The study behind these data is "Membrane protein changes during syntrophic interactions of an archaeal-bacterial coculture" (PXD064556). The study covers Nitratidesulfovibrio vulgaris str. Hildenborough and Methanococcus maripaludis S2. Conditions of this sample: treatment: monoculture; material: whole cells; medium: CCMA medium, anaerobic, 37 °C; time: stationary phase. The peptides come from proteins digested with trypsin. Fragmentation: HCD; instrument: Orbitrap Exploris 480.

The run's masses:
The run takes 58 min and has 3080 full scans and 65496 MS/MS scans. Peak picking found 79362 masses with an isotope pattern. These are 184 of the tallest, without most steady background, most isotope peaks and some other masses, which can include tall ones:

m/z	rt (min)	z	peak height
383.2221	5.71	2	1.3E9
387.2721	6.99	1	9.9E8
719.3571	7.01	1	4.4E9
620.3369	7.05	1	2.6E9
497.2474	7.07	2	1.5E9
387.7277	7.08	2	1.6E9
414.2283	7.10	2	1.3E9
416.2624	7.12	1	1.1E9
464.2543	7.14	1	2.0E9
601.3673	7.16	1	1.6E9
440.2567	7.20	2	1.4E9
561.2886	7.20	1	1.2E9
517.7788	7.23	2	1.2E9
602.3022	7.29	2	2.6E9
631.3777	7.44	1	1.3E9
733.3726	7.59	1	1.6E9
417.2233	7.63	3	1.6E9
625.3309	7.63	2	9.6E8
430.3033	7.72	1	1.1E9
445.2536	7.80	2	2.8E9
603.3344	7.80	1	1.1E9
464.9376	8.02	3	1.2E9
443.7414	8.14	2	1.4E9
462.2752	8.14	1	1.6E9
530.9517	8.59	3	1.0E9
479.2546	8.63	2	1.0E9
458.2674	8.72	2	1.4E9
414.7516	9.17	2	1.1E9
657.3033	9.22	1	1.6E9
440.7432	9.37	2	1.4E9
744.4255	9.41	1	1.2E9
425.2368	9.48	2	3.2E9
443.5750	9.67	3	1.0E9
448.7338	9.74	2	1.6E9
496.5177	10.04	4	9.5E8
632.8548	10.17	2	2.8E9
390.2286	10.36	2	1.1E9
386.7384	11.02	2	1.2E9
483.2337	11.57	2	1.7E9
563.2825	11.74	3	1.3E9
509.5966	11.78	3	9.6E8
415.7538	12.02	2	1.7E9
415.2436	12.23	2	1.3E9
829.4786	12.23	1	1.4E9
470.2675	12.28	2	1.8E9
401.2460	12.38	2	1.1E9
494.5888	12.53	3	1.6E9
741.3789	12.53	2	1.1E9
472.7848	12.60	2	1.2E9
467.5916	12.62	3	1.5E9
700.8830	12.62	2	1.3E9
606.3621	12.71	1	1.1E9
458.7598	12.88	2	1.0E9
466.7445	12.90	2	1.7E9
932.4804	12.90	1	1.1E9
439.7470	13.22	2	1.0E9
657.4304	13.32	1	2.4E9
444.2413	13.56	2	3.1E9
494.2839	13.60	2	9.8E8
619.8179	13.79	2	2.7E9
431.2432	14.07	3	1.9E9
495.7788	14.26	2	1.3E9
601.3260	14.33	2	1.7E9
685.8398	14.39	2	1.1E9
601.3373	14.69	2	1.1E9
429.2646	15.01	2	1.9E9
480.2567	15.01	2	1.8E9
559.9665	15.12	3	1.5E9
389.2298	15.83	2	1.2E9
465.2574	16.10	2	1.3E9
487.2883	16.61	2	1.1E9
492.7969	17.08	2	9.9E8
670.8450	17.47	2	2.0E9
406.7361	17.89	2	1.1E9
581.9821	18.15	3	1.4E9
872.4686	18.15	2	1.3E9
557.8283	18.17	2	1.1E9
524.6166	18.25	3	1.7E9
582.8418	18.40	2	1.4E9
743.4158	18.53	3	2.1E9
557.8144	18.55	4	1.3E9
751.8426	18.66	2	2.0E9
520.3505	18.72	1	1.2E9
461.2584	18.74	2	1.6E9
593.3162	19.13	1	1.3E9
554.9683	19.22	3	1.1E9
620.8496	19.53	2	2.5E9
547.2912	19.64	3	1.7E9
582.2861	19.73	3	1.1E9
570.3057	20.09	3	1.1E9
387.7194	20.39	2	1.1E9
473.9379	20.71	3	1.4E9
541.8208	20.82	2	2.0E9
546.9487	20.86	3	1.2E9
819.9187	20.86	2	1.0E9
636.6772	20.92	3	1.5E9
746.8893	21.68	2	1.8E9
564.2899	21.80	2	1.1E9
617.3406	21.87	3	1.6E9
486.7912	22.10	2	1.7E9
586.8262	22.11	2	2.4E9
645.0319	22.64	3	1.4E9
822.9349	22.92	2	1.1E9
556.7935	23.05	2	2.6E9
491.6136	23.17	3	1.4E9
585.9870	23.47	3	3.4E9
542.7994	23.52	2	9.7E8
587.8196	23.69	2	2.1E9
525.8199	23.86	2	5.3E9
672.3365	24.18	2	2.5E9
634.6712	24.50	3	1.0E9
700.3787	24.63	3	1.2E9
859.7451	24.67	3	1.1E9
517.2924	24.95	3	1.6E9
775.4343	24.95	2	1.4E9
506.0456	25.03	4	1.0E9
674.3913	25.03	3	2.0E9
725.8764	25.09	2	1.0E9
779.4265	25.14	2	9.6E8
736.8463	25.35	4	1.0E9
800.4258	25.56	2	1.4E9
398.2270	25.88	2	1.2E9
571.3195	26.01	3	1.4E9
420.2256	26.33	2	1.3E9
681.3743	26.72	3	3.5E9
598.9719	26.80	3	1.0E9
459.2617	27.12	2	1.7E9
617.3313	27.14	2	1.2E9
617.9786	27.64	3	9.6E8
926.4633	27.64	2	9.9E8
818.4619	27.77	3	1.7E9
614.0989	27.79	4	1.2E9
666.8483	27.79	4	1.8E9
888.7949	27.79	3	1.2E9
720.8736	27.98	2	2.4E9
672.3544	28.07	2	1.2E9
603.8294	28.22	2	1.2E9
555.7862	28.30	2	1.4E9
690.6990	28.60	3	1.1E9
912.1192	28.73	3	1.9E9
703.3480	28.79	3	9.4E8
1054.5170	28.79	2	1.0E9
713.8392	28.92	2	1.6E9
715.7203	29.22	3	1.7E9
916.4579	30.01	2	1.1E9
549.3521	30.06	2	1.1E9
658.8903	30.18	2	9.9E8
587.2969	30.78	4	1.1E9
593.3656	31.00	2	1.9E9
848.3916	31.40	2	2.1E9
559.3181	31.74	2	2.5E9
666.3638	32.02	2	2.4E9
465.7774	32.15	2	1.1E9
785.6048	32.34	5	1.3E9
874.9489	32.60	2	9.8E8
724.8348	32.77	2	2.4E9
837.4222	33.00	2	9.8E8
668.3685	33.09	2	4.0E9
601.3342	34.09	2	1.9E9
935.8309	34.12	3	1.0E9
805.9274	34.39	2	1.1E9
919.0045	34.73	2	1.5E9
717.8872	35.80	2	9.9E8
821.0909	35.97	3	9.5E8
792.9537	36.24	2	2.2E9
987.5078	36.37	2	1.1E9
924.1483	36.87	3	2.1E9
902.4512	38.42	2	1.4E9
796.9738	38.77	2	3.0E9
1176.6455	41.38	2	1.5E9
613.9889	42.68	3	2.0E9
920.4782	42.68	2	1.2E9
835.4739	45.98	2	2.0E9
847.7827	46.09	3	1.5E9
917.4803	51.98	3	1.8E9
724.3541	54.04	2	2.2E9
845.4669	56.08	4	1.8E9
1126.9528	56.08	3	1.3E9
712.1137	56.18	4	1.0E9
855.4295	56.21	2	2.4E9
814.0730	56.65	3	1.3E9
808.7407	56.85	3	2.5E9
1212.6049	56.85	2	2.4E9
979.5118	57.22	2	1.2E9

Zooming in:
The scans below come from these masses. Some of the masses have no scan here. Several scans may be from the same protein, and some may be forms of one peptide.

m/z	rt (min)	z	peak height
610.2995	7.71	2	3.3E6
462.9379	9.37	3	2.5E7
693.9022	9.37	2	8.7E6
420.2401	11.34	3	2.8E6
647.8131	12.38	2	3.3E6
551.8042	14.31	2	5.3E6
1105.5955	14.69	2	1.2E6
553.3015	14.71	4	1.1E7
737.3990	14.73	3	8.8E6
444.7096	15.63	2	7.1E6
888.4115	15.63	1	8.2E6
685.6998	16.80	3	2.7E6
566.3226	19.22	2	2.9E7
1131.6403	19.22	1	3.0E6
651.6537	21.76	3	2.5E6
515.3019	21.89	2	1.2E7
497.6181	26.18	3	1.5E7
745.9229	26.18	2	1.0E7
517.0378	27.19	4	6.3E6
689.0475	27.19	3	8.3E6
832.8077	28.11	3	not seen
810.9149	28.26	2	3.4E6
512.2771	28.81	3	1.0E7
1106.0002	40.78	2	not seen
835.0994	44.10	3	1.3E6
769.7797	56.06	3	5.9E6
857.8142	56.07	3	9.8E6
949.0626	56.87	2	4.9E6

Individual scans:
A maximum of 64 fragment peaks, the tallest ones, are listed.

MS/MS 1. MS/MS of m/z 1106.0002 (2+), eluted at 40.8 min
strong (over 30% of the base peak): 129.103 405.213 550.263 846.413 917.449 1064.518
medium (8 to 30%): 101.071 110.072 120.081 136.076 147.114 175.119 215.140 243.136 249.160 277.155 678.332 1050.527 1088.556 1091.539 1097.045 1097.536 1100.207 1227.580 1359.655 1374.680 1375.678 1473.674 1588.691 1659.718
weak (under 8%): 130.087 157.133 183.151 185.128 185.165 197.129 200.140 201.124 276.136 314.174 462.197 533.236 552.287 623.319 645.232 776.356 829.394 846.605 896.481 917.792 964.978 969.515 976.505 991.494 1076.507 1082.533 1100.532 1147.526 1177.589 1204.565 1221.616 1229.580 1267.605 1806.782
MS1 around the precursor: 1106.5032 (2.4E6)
Candidate peptides: no reliable match

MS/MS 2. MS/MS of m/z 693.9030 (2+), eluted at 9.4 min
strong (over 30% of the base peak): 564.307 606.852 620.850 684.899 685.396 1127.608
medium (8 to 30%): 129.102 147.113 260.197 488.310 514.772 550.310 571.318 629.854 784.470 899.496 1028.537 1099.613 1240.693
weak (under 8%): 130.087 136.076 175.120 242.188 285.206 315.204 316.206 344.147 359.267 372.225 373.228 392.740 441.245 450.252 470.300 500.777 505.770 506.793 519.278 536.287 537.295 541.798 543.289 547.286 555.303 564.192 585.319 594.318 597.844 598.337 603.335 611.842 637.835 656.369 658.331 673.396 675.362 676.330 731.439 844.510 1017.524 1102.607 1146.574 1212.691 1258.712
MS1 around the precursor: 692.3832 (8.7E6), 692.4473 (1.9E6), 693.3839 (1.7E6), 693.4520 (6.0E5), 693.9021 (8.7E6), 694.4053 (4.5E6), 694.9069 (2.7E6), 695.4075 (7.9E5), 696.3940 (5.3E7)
Candidate peptides:
1) KREELKDEVIK: 0.99
Protein: Uncharacterized protein (H0S71_01575, A0A2L1CD36)
Explained peaks: y1 at 147.11, y2 at 260.20, y3 at 359.27, y4 at 488.31, y5 at 603.34, y6 at 731.44, y7 at 844.51, y9 at 1102.61, y10 at 1258.71, y10(2+) at 629.85, b2 at 285.21, b4 at 543.29, b5 at 656.37, b6 at 784.47, b6(2+) at 392.74, b7 at 899.50, b7(2+) at 450.25, b8 at 1028.54, b8(2+) at 514.77, b9 at 1127.61, b9(2+) at 564.31, b10 at 1240.69, b10(2+) at 620.85, y1-H2O at 129.10, y1-NH3 at 130.09, y2-H2O at 242.19, y4-H2O at 470.30, y5-H2O at 585.32, b7-H2O(2+) at 441.25, b8-H2O(2+) at 505.77, b9-H2O(2+) at 555.30, b10-H2O(2+) at 611.84, a9 at 1099.61, a10 at 1212.69, precursor-H2O(2+) at 684.90, precursor-NH3(2+) at 685.40, int DEV at 344.15

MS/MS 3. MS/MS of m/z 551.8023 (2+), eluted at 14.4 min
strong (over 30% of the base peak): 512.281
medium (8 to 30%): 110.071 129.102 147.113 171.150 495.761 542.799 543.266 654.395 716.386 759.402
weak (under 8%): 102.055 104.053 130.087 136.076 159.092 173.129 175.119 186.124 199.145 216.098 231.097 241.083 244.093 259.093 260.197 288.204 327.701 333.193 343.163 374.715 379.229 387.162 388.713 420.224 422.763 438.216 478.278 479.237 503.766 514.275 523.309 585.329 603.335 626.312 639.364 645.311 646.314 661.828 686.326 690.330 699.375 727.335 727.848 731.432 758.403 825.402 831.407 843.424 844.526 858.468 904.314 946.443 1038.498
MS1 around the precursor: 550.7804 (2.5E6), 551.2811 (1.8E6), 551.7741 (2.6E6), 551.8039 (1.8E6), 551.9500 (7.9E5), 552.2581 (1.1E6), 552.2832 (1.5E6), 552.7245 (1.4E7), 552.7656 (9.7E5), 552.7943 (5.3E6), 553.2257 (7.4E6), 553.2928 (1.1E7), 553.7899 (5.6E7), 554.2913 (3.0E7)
Compared with scan 2, this peptide measures about 284.20 Da lighter. Shared peaks include that scan's y1, y2, y5, y6 and y7. Moved by the same mass: scan 2's b4 to 259.09 (b2 here).
Candidate peptides:
1) EELKDEVIK: 0.99
Protein: Uncharacterized protein (H0S71_01575, A0A2L1CD36)
Explained peaks: y1 at 147.11, y2 at 260.20, y5 at 603.34, y6 at 731.43, y7 at 844.53, y7(2+) at 422.76, b2 at 259.09, y1-H2O at 129.10, y1-NH3 at 130.09, y5-H2O at 585.33, y8-H2O(2+) at 478.28, b2-H2O at 241.08, b7-H2O at 825.40, a1 at 102.06, a2 at 231.10, precursor-H2O(2+) at 542.80
Probable second peptide in the scan: NEVIMNPQR/2 at m/z 550.78, with y1 at 175.12, b2 at 244.09, b3 at 343.16, y4 at 514.28, y5 at 645.31, y6 at 758.40

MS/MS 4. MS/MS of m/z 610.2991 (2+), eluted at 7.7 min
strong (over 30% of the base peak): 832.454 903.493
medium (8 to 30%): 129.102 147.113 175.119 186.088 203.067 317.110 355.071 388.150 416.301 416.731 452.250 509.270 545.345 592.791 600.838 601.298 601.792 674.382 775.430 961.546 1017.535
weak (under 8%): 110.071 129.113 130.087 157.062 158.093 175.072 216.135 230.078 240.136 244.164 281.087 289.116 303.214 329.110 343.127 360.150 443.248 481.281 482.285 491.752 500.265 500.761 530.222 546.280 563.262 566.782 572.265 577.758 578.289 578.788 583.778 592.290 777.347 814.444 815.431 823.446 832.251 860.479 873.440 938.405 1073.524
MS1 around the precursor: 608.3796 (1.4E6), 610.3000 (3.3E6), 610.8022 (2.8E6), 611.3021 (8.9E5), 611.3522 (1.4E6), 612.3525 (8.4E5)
Candidate peptides:
1) SDNAGTEEIKR: 0.99
Protein: Selenocysteine-specific elongation factor (selB, Q6LXL4)
Explained peaks: y1 at 175.12, y2 at 303.21, y3 at 416.30, y4 at 545.35, y5 at 674.38, y6 at 775.43, y7 at 832.45, y7(2+) at 416.73, y8 at 903.49, y8(2+) at 452.25, y9 at 1017.54, y9(2+) at 509.27, y10(2+) at 566.78, b2 at 203.07, b3 at 317.11, b4 at 388.15, y1-NH3 at 158.09, y7-H2O at 814.44, y7-NH3 at 815.43, y8-H2O(2+) at 443.25, y9-H2O(2+) at 500.27, y9-NH3(2+) at 500.76, a2 at 175.07, a3 at 289.12, a4 at 360.15, precursor-H2O(2+) at 601.30, precursor-NH3(2+) at 601.79, int NA at 186.09, int DN at 230.08, immonium R at 129.11

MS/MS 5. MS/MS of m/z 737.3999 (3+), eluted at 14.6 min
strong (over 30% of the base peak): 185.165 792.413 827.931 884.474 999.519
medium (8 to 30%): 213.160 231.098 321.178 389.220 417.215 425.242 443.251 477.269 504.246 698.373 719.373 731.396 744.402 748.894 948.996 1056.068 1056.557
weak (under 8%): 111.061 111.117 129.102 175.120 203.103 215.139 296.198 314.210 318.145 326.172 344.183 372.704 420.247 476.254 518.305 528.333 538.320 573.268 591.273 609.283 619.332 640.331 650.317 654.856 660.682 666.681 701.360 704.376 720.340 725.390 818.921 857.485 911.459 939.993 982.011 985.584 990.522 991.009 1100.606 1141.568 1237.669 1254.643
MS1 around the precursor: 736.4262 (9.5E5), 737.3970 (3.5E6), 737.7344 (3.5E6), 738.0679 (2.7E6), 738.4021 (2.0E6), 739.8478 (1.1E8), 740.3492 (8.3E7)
Candidate peptides:
1) VLTEIASTSAHDKLPESQKR: 0.99
Protein: Selenocysteine-specific elongation factor (selB, Q6LXL4)
Explained peaks: y1 at 175.12, y4 at 518.31, y6 at 744.40, y6(2+) at 372.70, y7 at 857.49, y8 at 985.58, y9 at 1100.61, y10 at 1237.67, y10(2+) at 619.33, y11(2+) at 654.86, y12(2+) at 698.37, y13(2+) at 748.89, y14(2+) at 792.41, y15(2+) at 827.93, y16(2+) at 884.47, y17(2+) at 949.00, y18(2+) at 999.52, y18(3+) at 666.68, y19(2+) at 1056.07, y19(3+) at 704.38, b2 at 213.16, b3 at 314.21, b4 at 443.25, y15-H2O(2+) at 818.92, y17-H2O(2+) at 939.99, y18-H2O(2+) at 990.52, y18-NH3(2+) at 991.01, b3-H2O at 296.20, b4-H2O at 425.24, b5-H2O at 538.32, b14-NH3(2+) at 725.39, a2 at 185.17, precursor-H2O(3+) at 731.40, int TE-CO at 203.10, int LT at 215.14, int TE at 231.10, int LTE-H2O at 326.17, int LTE at 344.18

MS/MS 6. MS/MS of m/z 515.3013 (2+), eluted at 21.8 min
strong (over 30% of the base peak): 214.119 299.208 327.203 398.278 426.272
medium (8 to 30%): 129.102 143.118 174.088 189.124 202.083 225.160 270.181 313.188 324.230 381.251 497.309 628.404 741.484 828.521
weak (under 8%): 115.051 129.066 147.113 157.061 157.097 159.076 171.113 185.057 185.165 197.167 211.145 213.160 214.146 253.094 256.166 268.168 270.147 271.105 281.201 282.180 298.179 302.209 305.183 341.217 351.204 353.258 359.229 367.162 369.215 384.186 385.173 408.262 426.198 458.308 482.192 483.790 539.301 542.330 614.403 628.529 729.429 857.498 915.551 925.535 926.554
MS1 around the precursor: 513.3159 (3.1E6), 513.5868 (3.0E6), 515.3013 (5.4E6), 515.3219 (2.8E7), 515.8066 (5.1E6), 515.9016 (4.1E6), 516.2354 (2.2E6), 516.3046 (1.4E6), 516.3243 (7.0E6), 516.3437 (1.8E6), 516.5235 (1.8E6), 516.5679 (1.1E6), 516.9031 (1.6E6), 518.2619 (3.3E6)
Candidate peptides:
1) NSSIIPISAK: 0.50
2) NSSLIPISAK: 0.50
The I/L forms fit the peaks equally well.
Protein: Selenocysteine-specific elongation factor (selB, Q6LXL4)
Explained peaks (first sequence): y1 at 147.11, y3 at 305.18, y6 at 628.40, y7 at 741.48, y8 at 828.52, y9 at 915.55, b2 at 202.08, y1-H2O at 129.10, y5-H2O at 497.31, b2-NH3 at 185.06, b3-H2O at 271.11, b4-H2O at 384.19, b4-NH3 at 385.17, a2 at 174.09

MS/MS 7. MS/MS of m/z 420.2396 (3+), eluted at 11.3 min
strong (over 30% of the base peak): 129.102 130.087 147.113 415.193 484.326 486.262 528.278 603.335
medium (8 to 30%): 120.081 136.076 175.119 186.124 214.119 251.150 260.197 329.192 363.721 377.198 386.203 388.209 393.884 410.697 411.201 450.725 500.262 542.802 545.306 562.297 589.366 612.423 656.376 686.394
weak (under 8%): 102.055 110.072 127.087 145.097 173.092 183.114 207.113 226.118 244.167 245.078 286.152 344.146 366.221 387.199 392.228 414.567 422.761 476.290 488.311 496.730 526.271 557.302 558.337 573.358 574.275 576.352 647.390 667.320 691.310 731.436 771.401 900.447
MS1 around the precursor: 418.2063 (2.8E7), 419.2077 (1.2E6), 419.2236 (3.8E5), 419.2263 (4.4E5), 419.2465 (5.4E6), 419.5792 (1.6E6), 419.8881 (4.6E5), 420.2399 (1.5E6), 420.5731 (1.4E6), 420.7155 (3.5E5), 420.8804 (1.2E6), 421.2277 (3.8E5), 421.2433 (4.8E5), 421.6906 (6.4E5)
Relative to scan 2, this peptide measures about 128.09 Da lighter. Recurring here: scan 2's y1, y2, y4, y5 and y6. Moved by the same mass, divided by the ion's charge: that scan's b4 to 415.19 (b3 here), b5 to 528.28 (b4 here), b6 to 656.38 (b5 here), b7 to 771.40 (b6 here), b7(2+) to 386.20 (b6(2+) here).
Candidate peptides:
1) REELKDEVIK: 0.99
Protein: Uncharacterized protein (H0S71_01575, A0A2L1CD36)
Explained peaks: y1 at 147.11, y2 at 260.20, y4 at 488.31, y5 at 603.34, y6 at 731.44, y6(2+) at 366.22, y7(2+) at 422.76, b2 at 286.15, b3 at 415.19, b4 at 528.28, b5 at 656.38, b6 at 771.40, b6(2+) at 386.20, b7 at 900.45, b7(2+) at 450.73, b8(2+) at 500.26, y1-H2O at 129.10, y1-NH3 at 130.09, y9-H2O(2+) at 542.80, b6-H2O(2+) at 377.20, a3 at 387.20, precursor-NH3(3+) at 414.57, int DE at 245.08, int DEV at 344.15, immonium E at 102.06

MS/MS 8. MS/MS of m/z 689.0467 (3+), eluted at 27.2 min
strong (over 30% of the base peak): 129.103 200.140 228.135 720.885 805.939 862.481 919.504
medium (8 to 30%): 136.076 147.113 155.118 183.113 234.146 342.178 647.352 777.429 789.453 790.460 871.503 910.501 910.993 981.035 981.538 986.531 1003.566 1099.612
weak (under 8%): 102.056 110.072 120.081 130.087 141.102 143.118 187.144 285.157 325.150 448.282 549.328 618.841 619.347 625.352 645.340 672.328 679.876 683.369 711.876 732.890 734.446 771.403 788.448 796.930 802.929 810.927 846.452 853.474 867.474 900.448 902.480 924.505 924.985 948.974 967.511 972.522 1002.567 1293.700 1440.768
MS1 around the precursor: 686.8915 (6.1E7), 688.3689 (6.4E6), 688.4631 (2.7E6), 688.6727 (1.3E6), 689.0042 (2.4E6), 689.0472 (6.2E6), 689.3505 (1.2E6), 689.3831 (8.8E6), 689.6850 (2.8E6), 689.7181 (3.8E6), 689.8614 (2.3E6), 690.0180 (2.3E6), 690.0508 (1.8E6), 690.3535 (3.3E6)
Candidate peptides:
1) NINLGIFGHIDHGKTTLSK: 0.99
Protein: Selenocysteine-specific elongation factor (selB, Q6LXL4)
Explained peaks: y1 at 147.11, y2 at 234.15, y4 at 448.28, y5 at 549.33, y7 at 734.45, y8 at 871.50, y9 at 986.53, y10 at 1099.61, y11(2+) at 618.84, y12 at 1293.70, y12(2+) at 647.35, y13 at 1440.77, y13(2+) at 720.89, y14(2+) at 777.43, y15(2+) at 805.94, y16(2+) at 862.48, y17(2+) at 919.50, b2 at 228.14, b3 at 342.18, y1-H2O at 129.10, y1-NH3 at 130.09, y13-H2O(2+) at 711.88, y15-H2O(2+) at 796.93, y17-H2O(2+) at 910.50, y17-NH3(2+) at 910.99, b3-NH3 at 325.15, a2 at 200.14, precursor-NH3(3+) at 683.37, int NLG at 285.16, immonium H at 110.07, immonium F at 120.08, y11(2+)+i at 619.35

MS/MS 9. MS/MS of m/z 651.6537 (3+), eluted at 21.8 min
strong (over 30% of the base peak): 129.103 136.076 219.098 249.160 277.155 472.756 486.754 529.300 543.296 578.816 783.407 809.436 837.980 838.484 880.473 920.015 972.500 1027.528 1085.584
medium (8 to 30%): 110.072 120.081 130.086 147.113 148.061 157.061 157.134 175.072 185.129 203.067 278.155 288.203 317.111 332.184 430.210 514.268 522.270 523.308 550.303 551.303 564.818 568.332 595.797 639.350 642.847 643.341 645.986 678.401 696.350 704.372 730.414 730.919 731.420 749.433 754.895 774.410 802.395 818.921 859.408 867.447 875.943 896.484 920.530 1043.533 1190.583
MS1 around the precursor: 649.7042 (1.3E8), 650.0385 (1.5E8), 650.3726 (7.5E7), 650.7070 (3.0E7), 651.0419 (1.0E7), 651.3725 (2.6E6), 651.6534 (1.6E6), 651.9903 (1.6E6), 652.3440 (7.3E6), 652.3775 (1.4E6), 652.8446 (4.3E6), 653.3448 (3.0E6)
Compared with scan 4, the neutral mass is about 733.36 Da heavier. Shared peaks include that scan's b2 and b3. Moved by the same mass, divided by the ion's charge: scan 4's y7(2+) to 783.41 (y13(2+) here), y8(2+) to 818.92 (y14(2+) here), y9(2+) to 875.94 (y15(2+) here).
Candidate peptides:
1) SDNAGTEEIKRTEMIMK: 0.99
Protein: Selenocysteine-specific elongation factor (selB, Q6LXL4)
Explained peaks: y1 at 147.11, y2 at 278.16, y4 at 522.27, y11(2+) at 704.37, y12(2+) at 754.90, y13(2+) at 783.41, y14(2+) at 818.92, y15(2+) at 875.94, b2 at 203.07, b3 at 317.11, y1-H2O at 129.10, y1-NH3 at 130.09, y13-H2O(2+) at 774.41, y15-NH3(2+) at 867.45, a2 at 175.07, precursor-NH3(3+) at 645.99
Probable second peptide in the scan: LYMKEHGILAE/2 at m/z 652.34, with y1 at 148.06, y2 at 219.10, b2 at 277.16, y3 at 332.18, y6 at 639.35, b6 at 802.40, y8 at 896.48, b8 at 972.50, y9 at 1027.53, b9 at 1085.58, y10 at 1190.58

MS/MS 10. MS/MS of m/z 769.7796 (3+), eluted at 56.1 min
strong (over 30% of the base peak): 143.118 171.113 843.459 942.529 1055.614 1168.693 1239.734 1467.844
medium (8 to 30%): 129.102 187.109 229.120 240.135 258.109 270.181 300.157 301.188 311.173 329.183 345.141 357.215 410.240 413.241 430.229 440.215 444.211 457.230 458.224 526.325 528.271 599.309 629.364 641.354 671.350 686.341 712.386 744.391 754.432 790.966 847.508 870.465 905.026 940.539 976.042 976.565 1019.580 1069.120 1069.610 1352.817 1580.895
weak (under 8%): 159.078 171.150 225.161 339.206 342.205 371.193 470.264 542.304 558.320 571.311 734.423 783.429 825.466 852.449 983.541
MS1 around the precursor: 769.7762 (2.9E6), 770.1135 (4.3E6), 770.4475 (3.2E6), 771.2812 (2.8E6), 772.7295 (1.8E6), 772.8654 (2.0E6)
Candidate peptides:
1) AVVSAADIIDLALIVVDAKEGPK: 0.99
Protein: Selenocysteine-specific elongation factor (selB, Q6LXL4)
Explained peaks: y3 at 301.19, y4 at 430.23, y5 at 558.32, y6 at 629.36, y7 at 744.39, y8 at 843.46, y9 at 942.53, y10 at 1055.61, y11 at 1168.69, y12 at 1239.73, y13 at 1352.82, y14 at 1467.84, y14(2+) at 734.42, y15(2+) at 790.97, y16(2+) at 847.51, y17(2+) at 905.03, y18(2+) at 940.54, y20(2+) at 1019.58, y21(2+) at 1069.12, b2 at 171.11, b3 at 270.18, b4 at 357.22, y1-H2O at 129.10, b4-H2O at 339.21, b5-H2O at 410.24, a2 at 143.12, int SA at 159.08, int VS at 187.11, int DI at 229.12, int AAD at 258.11, int ADI at 300.16, int AKE-H2O at 311.17, int AKE at 329.18, int DII at 342.21, int SAAD at 345.14, int AADI at 371.19, int ADII at 413.24, int DAKE at 444.21, int DIID at 457.23

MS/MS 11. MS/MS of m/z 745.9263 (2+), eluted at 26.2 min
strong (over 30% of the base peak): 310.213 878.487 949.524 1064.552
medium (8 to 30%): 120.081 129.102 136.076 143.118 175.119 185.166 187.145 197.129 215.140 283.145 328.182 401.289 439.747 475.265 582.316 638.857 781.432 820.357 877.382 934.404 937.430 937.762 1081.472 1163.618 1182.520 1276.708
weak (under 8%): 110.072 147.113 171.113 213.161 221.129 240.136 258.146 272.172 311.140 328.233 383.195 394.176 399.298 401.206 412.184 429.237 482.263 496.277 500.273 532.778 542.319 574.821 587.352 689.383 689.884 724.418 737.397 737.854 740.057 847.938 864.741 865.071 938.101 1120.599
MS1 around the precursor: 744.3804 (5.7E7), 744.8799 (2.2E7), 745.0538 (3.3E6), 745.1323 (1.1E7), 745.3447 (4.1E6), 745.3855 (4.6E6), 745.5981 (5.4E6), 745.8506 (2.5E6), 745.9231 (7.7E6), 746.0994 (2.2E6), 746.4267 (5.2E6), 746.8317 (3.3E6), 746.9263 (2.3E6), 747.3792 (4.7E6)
Candidate peptides:
1) ITLVDAPGHADLIR: 0.99
Protein: Selenocysteine-specific elongation factor (selB, Q6LXL4)
Explained peaks: y1 at 175.12, y3 at 401.29, y5 at 587.35, y6 at 724.42, y7 at 781.43, y8 at 878.49, y8(2+) at 439.75, y9 at 949.52, y9(2+) at 475.27, y10 at 1064.55, y10(2+) at 532.78, y11 at 1163.62, y11(2+) at 582.32, y12 at 1276.71, y12(2+) at 638.86, y13(2+) at 689.38, b2 at 215.14, b5 at 542.32, b2-H2O at 197.13, b3-H2O at 310.21, a2 at 187.15, int LV-CO at 185.17, int LV at 213.16, int VDAP at 383.20, int TLVD at 429.24, immonium H at 110.07, y13(2+)+i at 689.88

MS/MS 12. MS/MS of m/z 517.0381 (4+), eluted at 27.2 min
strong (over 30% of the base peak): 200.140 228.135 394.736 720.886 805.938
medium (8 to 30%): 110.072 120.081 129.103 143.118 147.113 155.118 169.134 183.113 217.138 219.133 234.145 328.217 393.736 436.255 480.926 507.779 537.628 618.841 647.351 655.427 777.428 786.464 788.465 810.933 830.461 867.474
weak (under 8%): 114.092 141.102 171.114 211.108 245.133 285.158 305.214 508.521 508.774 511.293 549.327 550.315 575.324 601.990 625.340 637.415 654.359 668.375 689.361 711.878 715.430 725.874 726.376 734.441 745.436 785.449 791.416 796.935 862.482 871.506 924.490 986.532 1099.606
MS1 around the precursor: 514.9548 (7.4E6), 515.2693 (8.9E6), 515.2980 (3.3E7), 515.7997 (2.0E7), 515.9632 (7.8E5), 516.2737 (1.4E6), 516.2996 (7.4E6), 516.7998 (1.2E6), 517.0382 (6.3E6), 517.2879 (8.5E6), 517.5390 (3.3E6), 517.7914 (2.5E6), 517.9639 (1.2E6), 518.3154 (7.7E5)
Same neutral mass as scan 8, in a different charge state and at about the same time. The peaks in common include scan 8's y9, y10, y11(2+), y12(2+), y13(2+), y14(2+), y15(2+) and y16(2+).
Candidate peptides:
1) NINLGIFGHIDHGKTTLSK: 0.99
Protein: Selenocysteine-specific elongation factor (selB, Q6LXL4)
Explained peaks: y1 at 147.11, y2 at 234.15, y5 at 549.33, y7 at 734.44, y8 at 871.51, y8(2+) at 436.26, y9 at 986.53, y10 at 1099.61, y10(2+) at 550.32, y11(2+) at 618.84, y12(2+) at 647.35, y13(2+) at 720.89, y13(3+) at 480.93, y14(2+) at 777.43, y15(2+) at 805.94, y15(3+) at 537.63, y16(2+) at 862.48, y16(3+) at 575.32, b2 at 228.14, y1-H2O at 129.10, y13-H2O(2+) at 711.88, y15-H2O(2+) at 796.94, b2-NH3 at 211.11, a2 at 200.14, int LG-CO at 143.12, int LG at 171.11, int NLG at 285.16, immonium H at 110.07, immonium F at 120.08

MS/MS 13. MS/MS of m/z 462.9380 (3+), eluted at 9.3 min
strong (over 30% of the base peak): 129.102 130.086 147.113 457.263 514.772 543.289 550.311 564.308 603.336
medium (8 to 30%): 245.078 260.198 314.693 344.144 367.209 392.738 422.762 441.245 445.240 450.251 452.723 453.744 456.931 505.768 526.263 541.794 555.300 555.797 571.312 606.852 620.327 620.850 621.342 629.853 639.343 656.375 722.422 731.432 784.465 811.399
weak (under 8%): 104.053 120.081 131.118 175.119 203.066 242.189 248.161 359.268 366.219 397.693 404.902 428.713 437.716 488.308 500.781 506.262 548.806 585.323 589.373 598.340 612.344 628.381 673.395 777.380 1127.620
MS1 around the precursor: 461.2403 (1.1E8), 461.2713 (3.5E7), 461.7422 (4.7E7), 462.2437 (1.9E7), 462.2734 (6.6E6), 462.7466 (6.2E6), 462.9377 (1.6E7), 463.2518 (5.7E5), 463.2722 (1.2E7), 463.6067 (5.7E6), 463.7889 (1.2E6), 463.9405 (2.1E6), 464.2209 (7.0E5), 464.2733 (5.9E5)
The same neutral mass as scan 2, in a different charge state and at about the same time. Recurring here: that scan's b10(2+), y1, y2, y3, y4, y5, y6 and y10(2+).
Candidate peptides:
1) KREELKDEVIK: 0.99
Protein: Uncharacterized protein (H0S71_01575, A0A2L1CD36)
Explained peaks: y1 at 147.11, y2 at 260.20, y3 at 359.27, y4 at 488.31, y5 at 603.34, y6 at 731.43, y6(2+) at 366.22, y7(2+) at 422.76, y10(2+) at 629.85, b4 at 543.29, b5 at 656.38, b6 at 784.47, b6(2+) at 392.74, b7(2+) at 450.25, b8(2+) at 514.77, b9(2+) at 564.31, b10(2+) at 620.85, y1-H2O at 129.10, y1-NH3 at 130.09, y2-H2O at 242.19, y5-H2O at 585.32, y10-NH3(2+) at 621.34, b4-NH3 at 526.26, b5-NH3 at 639.34, b7-H2O(2+) at 441.25, b8-H2O(2+) at 505.77, b8-NH3(2+) at 506.26, b9-H2O(2+) at 555.30, b9-NH3(2+) at 555.80, a5 at 628.38, precursor-H2O(3+) at 456.93, precursor-NH3(3+) at 457.26, int DE at 245.08, int DEV at 344.14

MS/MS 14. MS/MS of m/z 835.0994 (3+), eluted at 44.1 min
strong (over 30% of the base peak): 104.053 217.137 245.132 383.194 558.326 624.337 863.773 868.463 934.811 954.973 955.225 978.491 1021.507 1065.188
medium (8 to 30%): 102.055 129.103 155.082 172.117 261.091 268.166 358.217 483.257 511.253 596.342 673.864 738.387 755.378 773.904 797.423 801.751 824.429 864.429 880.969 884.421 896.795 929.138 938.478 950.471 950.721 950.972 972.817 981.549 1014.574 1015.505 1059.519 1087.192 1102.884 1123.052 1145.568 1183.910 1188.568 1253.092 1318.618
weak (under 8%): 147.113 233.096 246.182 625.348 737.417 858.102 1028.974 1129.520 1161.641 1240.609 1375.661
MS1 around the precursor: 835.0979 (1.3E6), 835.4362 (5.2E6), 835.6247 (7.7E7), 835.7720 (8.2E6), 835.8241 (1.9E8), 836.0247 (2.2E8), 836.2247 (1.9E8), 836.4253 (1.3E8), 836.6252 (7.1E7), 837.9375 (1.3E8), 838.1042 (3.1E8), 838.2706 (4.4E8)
Candidate peptides: unidentified
A peptide near this m/z would explain some peaks: MLIPGLDGAIMEMNVGEERELDLTAENAFGKRDPSQVK/5 at m/z 835.62, with y1 at 147.11, b2 at 245.13, y2 at 246.18, b3 at 358.22, y5 at 558.33, b8 at 797.42, b9 at 868.46, b10 at 981.55, y9 at 1014.57, y10 at 1161.64

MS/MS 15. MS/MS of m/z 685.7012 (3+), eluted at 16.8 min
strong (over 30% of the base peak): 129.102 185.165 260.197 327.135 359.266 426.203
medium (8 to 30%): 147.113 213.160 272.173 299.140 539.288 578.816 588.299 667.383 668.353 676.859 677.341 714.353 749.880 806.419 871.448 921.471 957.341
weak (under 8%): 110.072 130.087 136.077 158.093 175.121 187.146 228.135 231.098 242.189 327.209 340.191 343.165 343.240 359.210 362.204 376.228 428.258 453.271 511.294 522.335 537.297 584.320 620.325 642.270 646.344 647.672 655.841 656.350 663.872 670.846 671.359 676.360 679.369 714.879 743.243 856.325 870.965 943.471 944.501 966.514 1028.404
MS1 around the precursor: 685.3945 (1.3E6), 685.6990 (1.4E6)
Candidate peptides:
1) VLTEIASTSAHDKLPESQK selected as M+1: 0.99
Protein: Selenocysteine-specific elongation factor (selB, Q6LXL4)
Explained peaks: y1 at 147.11, y3 at 362.20, y5 at 588.30, y8 at 944.50, y11(2+) at 620.33, y12(2+) at 670.85, y13(2+) at 714.35, y14(2+) at 749.88, y15(2+) at 806.42, y17(2+) at 921.47, b2 at 213.16, y1-H2O at 129.10, y1-NH3 at 130.09, b13-H2O(2+) at 668.35, a2 at 185.17, precursor-H2O(3+) at 679.37, immonium H at 110.07

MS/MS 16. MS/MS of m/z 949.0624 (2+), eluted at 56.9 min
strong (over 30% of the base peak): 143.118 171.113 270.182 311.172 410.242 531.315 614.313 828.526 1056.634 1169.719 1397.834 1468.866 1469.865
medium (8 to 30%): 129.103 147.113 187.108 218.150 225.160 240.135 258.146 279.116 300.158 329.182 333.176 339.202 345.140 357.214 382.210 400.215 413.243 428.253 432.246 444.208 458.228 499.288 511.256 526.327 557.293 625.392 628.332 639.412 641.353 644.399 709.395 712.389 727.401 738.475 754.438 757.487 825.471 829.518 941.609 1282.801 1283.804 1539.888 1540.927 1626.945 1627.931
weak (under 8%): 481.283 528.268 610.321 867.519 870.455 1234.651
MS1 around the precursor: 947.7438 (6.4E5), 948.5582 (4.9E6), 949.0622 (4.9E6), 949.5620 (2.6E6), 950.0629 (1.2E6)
Candidate peptides:
1) AVVSAADIIDLALIVVDAK selected as M+1: 0.99
Protein: Selenocysteine-specific elongation factor (selB, Q6LXL4)
Explained peaks: y1 at 147.11, y2 at 218.15, y3 at 333.18, y4 at 432.25, y5 at 531.32, y6 at 644.40, y7 at 757.49, y8 at 828.53, y9 at 941.61, y10 at 1056.63, y11 at 1169.72, y12 at 1282.80, y13 at 1397.83, y14 at 1468.87, y16 at 1626.95, b2 at 171.11, b3 at 270.18, b4 at 357.21, b5 at 428.25, b6 at 499.29, b7 at 614.31, b8 at 727.40, y1-H2O at 129.10, b4-H2O at 339.20, b5-H2O at 410.24, b6-H2O at 481.28, b8-H2O at 709.40, a2 at 143.12, int VS at 187.11, int VSA-H2O at 240.14, int VSA at 258.15, int ADI at 300.16, int VSAA at 329.18, int SAAD at 345.14, int ADII at 413.24, y12+i at 1283.80, y14+i at 1469.87

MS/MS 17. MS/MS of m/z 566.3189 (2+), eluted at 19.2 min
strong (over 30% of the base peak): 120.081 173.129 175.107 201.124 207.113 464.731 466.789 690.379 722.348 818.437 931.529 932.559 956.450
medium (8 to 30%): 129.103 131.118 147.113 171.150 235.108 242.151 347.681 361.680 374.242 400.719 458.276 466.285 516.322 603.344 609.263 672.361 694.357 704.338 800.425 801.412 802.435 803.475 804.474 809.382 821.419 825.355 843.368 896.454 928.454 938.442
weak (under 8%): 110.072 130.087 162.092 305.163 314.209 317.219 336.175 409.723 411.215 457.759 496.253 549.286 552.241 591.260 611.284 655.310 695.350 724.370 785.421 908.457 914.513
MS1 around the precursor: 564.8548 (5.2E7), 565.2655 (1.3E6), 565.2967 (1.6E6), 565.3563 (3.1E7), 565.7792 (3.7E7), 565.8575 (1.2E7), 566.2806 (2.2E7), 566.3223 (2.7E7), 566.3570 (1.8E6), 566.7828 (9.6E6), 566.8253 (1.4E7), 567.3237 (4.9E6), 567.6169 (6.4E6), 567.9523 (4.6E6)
Candidate peptides:
1) SILQSTQNLK: 0.90
Protein: Selenocysteine-specific elongation factor (selB, Q6LXL4)
Explained peaks: y1 at 147.11, y3 at 374.24, y5 at 603.34, y6 at 690.38, y7 at 818.44, y7(2+) at 409.72, y8 at 931.53, b2 at 201.12, b3 at 314.21, y1-H2O at 129.10, y1-NH3 at 130.09, y6-H2O at 672.36, y7-H2O at 800.43, y7-NH3 at 801.41, y7-H2O(2+) at 400.72, a2 at 173.13

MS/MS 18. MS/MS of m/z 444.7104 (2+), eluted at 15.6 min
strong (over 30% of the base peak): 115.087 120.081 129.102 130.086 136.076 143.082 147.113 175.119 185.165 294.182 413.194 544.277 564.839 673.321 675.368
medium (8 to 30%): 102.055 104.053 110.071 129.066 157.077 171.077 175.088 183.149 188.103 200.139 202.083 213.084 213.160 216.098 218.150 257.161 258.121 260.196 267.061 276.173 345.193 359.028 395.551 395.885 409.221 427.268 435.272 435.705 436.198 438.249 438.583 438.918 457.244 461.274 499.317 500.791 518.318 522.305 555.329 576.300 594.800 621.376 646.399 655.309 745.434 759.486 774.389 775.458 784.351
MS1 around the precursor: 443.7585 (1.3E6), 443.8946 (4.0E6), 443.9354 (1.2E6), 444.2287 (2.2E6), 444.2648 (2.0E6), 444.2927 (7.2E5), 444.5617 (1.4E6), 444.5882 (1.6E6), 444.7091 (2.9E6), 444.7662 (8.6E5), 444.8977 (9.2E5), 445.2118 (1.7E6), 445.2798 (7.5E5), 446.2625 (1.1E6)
Candidate peptides:
1) NTESYFK: 0.90
Protein: Selenocysteine-specific elongation factor (selB, Q6LXL4)
Explained peaks: y1 at 147.11, y2 at 294.18, y3 at 457.24, y4 at 544.28, y5 at 673.32, b2 at 216.10, y1-H2O at 129.10, y1-NH3 at 130.09, y2-H2O at 276.17, y5-H2O at 655.31, a2 at 188.10, precursor-H2O(2+) at 435.71, precursor-NH3(2+) at 436.20, immonium E at 102.06, immonium F at 120.08, immonium Y at 136.08

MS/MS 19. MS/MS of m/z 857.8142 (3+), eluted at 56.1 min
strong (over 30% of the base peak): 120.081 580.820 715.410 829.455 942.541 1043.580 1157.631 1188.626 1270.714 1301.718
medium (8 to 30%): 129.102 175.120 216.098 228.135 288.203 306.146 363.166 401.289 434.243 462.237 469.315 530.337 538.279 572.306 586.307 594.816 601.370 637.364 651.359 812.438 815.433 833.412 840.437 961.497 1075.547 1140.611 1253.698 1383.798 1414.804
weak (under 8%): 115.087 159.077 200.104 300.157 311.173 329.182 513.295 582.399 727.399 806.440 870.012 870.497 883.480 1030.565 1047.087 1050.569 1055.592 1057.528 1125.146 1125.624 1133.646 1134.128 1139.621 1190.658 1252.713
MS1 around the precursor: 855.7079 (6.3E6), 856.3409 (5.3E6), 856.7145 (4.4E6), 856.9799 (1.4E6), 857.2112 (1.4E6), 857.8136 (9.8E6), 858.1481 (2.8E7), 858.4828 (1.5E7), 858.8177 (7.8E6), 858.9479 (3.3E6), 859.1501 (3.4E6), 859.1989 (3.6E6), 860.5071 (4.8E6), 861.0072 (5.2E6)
Candidate peptides:
1) TGFGVEELKNLIINTLNNAEIIR: 0.99
Protein: Selenocysteine-specific elongation factor (selB, Q6LXL4)
Explained peaks: y1 at 175.12, y2 at 288.20, y3 at 401.29, y4 at 530.34, y5 at 601.37, y6 at 715.41, y7 at 829.46, y8 at 942.54, y9 at 1043.58, y10 at 1157.63, y11 at 1270.71, y12 at 1383.80, y15(2+) at 870.01, y18(2+) at 1055.59, y20(2+) at 1133.65, b2 at 159.08, b3 at 306.15, b4 at 363.17, b5 at 462.24, b8 at 833.41, b9 at 961.50, b10 at 1075.55, b10(2+) at 538.28, b11 at 1188.63, b11(2+) at 594.82, b12 at 1301.72, b12(2+) at 651.36, b13 at 1414.80, y7-NH3 at 812.44, y10-H2O at 1139.62, y10-NH3 at 1140.61, y11-H2O at 1252.71, y11-NH3 at 1253.70, y18-NH3(2+) at 1047.09, y20-NH3(2+) at 1125.15, b10-H2O at 1057.53, b11-NH3(2+) at 586.31, b15-H2O(2+) at 806.44, b22-NH3(2+) at 1190.66, a5 at 434.24, int NT at 216.10, int NL at 228.14, int INT-H2O at 311.17, int INT at 329.18, int LKNL at 469.32, immonium F at 120.08

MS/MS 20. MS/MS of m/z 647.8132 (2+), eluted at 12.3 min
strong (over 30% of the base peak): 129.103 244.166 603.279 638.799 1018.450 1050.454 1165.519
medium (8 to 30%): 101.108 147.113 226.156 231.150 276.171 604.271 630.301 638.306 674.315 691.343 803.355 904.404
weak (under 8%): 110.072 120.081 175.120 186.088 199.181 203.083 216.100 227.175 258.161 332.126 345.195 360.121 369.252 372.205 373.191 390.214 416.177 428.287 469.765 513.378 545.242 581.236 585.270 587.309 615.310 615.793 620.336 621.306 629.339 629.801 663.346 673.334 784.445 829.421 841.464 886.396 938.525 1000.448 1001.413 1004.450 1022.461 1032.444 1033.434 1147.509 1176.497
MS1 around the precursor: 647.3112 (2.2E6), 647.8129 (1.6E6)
Candidate peptides: no reliable match

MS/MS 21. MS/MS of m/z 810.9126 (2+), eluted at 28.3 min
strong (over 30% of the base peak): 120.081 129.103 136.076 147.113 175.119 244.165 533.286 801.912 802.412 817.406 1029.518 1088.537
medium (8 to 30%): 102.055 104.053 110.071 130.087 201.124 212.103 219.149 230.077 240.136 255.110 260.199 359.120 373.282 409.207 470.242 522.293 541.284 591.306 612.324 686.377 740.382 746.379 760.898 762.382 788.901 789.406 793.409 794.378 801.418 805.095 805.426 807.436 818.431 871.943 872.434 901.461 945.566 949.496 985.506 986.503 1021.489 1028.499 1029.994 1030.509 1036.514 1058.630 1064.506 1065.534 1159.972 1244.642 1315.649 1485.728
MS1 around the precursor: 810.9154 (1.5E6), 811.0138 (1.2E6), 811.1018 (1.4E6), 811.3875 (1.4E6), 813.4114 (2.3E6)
Candidate peptides: unassigned

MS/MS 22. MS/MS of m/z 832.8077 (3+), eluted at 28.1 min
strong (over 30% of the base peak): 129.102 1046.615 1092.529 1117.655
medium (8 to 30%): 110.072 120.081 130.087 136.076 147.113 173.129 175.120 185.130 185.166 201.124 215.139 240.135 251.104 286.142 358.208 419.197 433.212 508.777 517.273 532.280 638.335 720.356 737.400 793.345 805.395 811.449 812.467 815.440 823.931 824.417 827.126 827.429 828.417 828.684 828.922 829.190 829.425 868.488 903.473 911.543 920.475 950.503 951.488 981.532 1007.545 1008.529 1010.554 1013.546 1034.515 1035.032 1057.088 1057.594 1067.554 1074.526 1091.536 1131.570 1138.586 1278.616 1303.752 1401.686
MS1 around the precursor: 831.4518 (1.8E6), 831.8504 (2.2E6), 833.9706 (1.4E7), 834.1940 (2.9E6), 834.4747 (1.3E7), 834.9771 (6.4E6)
Candidate peptides: none found

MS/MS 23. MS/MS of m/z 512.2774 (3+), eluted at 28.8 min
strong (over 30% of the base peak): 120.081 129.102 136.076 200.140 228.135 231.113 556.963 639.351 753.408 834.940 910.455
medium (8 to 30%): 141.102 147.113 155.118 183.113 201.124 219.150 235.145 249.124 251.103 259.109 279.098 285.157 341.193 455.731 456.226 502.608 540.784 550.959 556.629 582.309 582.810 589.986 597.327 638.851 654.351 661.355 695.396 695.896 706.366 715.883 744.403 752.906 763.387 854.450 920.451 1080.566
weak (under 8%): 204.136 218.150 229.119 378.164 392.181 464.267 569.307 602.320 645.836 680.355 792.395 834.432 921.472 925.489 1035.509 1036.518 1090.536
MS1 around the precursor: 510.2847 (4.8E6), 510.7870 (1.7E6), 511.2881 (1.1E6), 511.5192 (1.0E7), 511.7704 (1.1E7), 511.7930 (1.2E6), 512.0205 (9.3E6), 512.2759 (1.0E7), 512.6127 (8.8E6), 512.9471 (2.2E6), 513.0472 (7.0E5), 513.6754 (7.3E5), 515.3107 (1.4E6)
Against scan 8, the neutral mass is about 530.31 Da lighter. The peaks in common include scan 8's b2 and y1. Shifted by that mass: that scan's y7 to 204.14 (y2 here), y8 to 341.19 (y3 here), y9 to 456.23 (y4 here), y10 to 569.31 (y5 here), y12 to 763.39 (y7 here).
Candidate peptides:
1) NINLGIFGHIDHGK: 0.99
Protein: Selenocysteine-specific elongation factor (selB, Q6LXL4)
Explained peaks: y1 at 147.11, y2 at 204.14, y3 at 341.19, y4 at 456.23, y5 at 569.31, y5(2+) at 285.16, y6 at 706.37, y7 at 763.39, y8 at 910.46, y8(2+) at 455.73, y10 at 1080.57, y10(2+) at 540.78, y11(2+) at 597.33, y12(2+) at 654.35, b2 at 228.14, y1-H2O at 129.10, y12-NH3(2+) at 645.84, a2 at 200.14, immonium F at 120.08

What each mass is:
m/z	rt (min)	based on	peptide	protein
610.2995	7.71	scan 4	SDNAGTEEIKR	selB
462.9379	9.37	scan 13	KREELKDEVIK	Uncharacterized protein (A0A2L1CD36)
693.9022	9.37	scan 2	KREELKDEVIK	Uncharacterized protein (A0A2L1CD36)
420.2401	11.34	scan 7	REELKDEVIK	Uncharacterized protein (A0A2L1CD36)
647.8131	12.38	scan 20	unassigned	-
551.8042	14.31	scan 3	EELKDEVIK	Uncharacterized protein (A0A2L1CD36)
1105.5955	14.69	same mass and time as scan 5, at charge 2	VLTEIASTSAHDKLPESQKR	selB
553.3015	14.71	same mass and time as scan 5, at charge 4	VLTEIASTSAHDKLPESQKR	selB
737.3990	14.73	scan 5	VLTEIASTSAHDKLPESQKR	selB
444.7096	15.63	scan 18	NTESYFK	selB
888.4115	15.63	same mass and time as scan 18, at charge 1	NTESYFK	selB
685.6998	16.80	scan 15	VLTEIASTSAHDKLPESQK selected as M+1	selB
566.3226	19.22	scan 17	SILQSTQNLK	selB
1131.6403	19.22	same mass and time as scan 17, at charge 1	SILQSTQNLK	selB
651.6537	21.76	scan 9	SDNAGTEEIKRTEMIMK	selB
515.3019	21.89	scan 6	NSSIIPISAK (I or L uncertain)	selB
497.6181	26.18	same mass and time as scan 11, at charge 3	ITLVDAPGHADLIR	selB
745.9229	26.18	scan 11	ITLVDAPGHADLIR	selB
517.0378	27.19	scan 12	NINLGIFGHIDHGKTTLSK	selB
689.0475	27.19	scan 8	NINLGIFGHIDHGKTTLSK	selB
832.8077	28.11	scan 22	unassigned	-
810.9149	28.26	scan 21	unassigned	-
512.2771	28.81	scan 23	NINLGIFGHIDHGK	selB
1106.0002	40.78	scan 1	unassigned	-
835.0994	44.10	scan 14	unassigned	-
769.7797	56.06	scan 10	AVVSAADIIDLALIVVDAKEGPK	selB
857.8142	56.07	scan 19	TGFGVEELKNLIINTLNNAEIIR	selB
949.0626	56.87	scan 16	AVVSAADIIDLALIVVDAK selected as M+1	selB

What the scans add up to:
- Scans 2, 3, 7 and 13: 3 peptides of Uncharacterized protein (H0S71_01575, A0A2L1CD36). These scans cover residues 36-46 of its 52 residues.
- Scans 4, 5, 6, 8, 9, 10, 11, 12, 15, 16, 17, 18, 19 and 23: 13 peptides of Selenocysteine-specific elongation factor (selB, Q6LXL4). These scans cover residues 5-43, 61-97 and 121-187 of its 468 residues.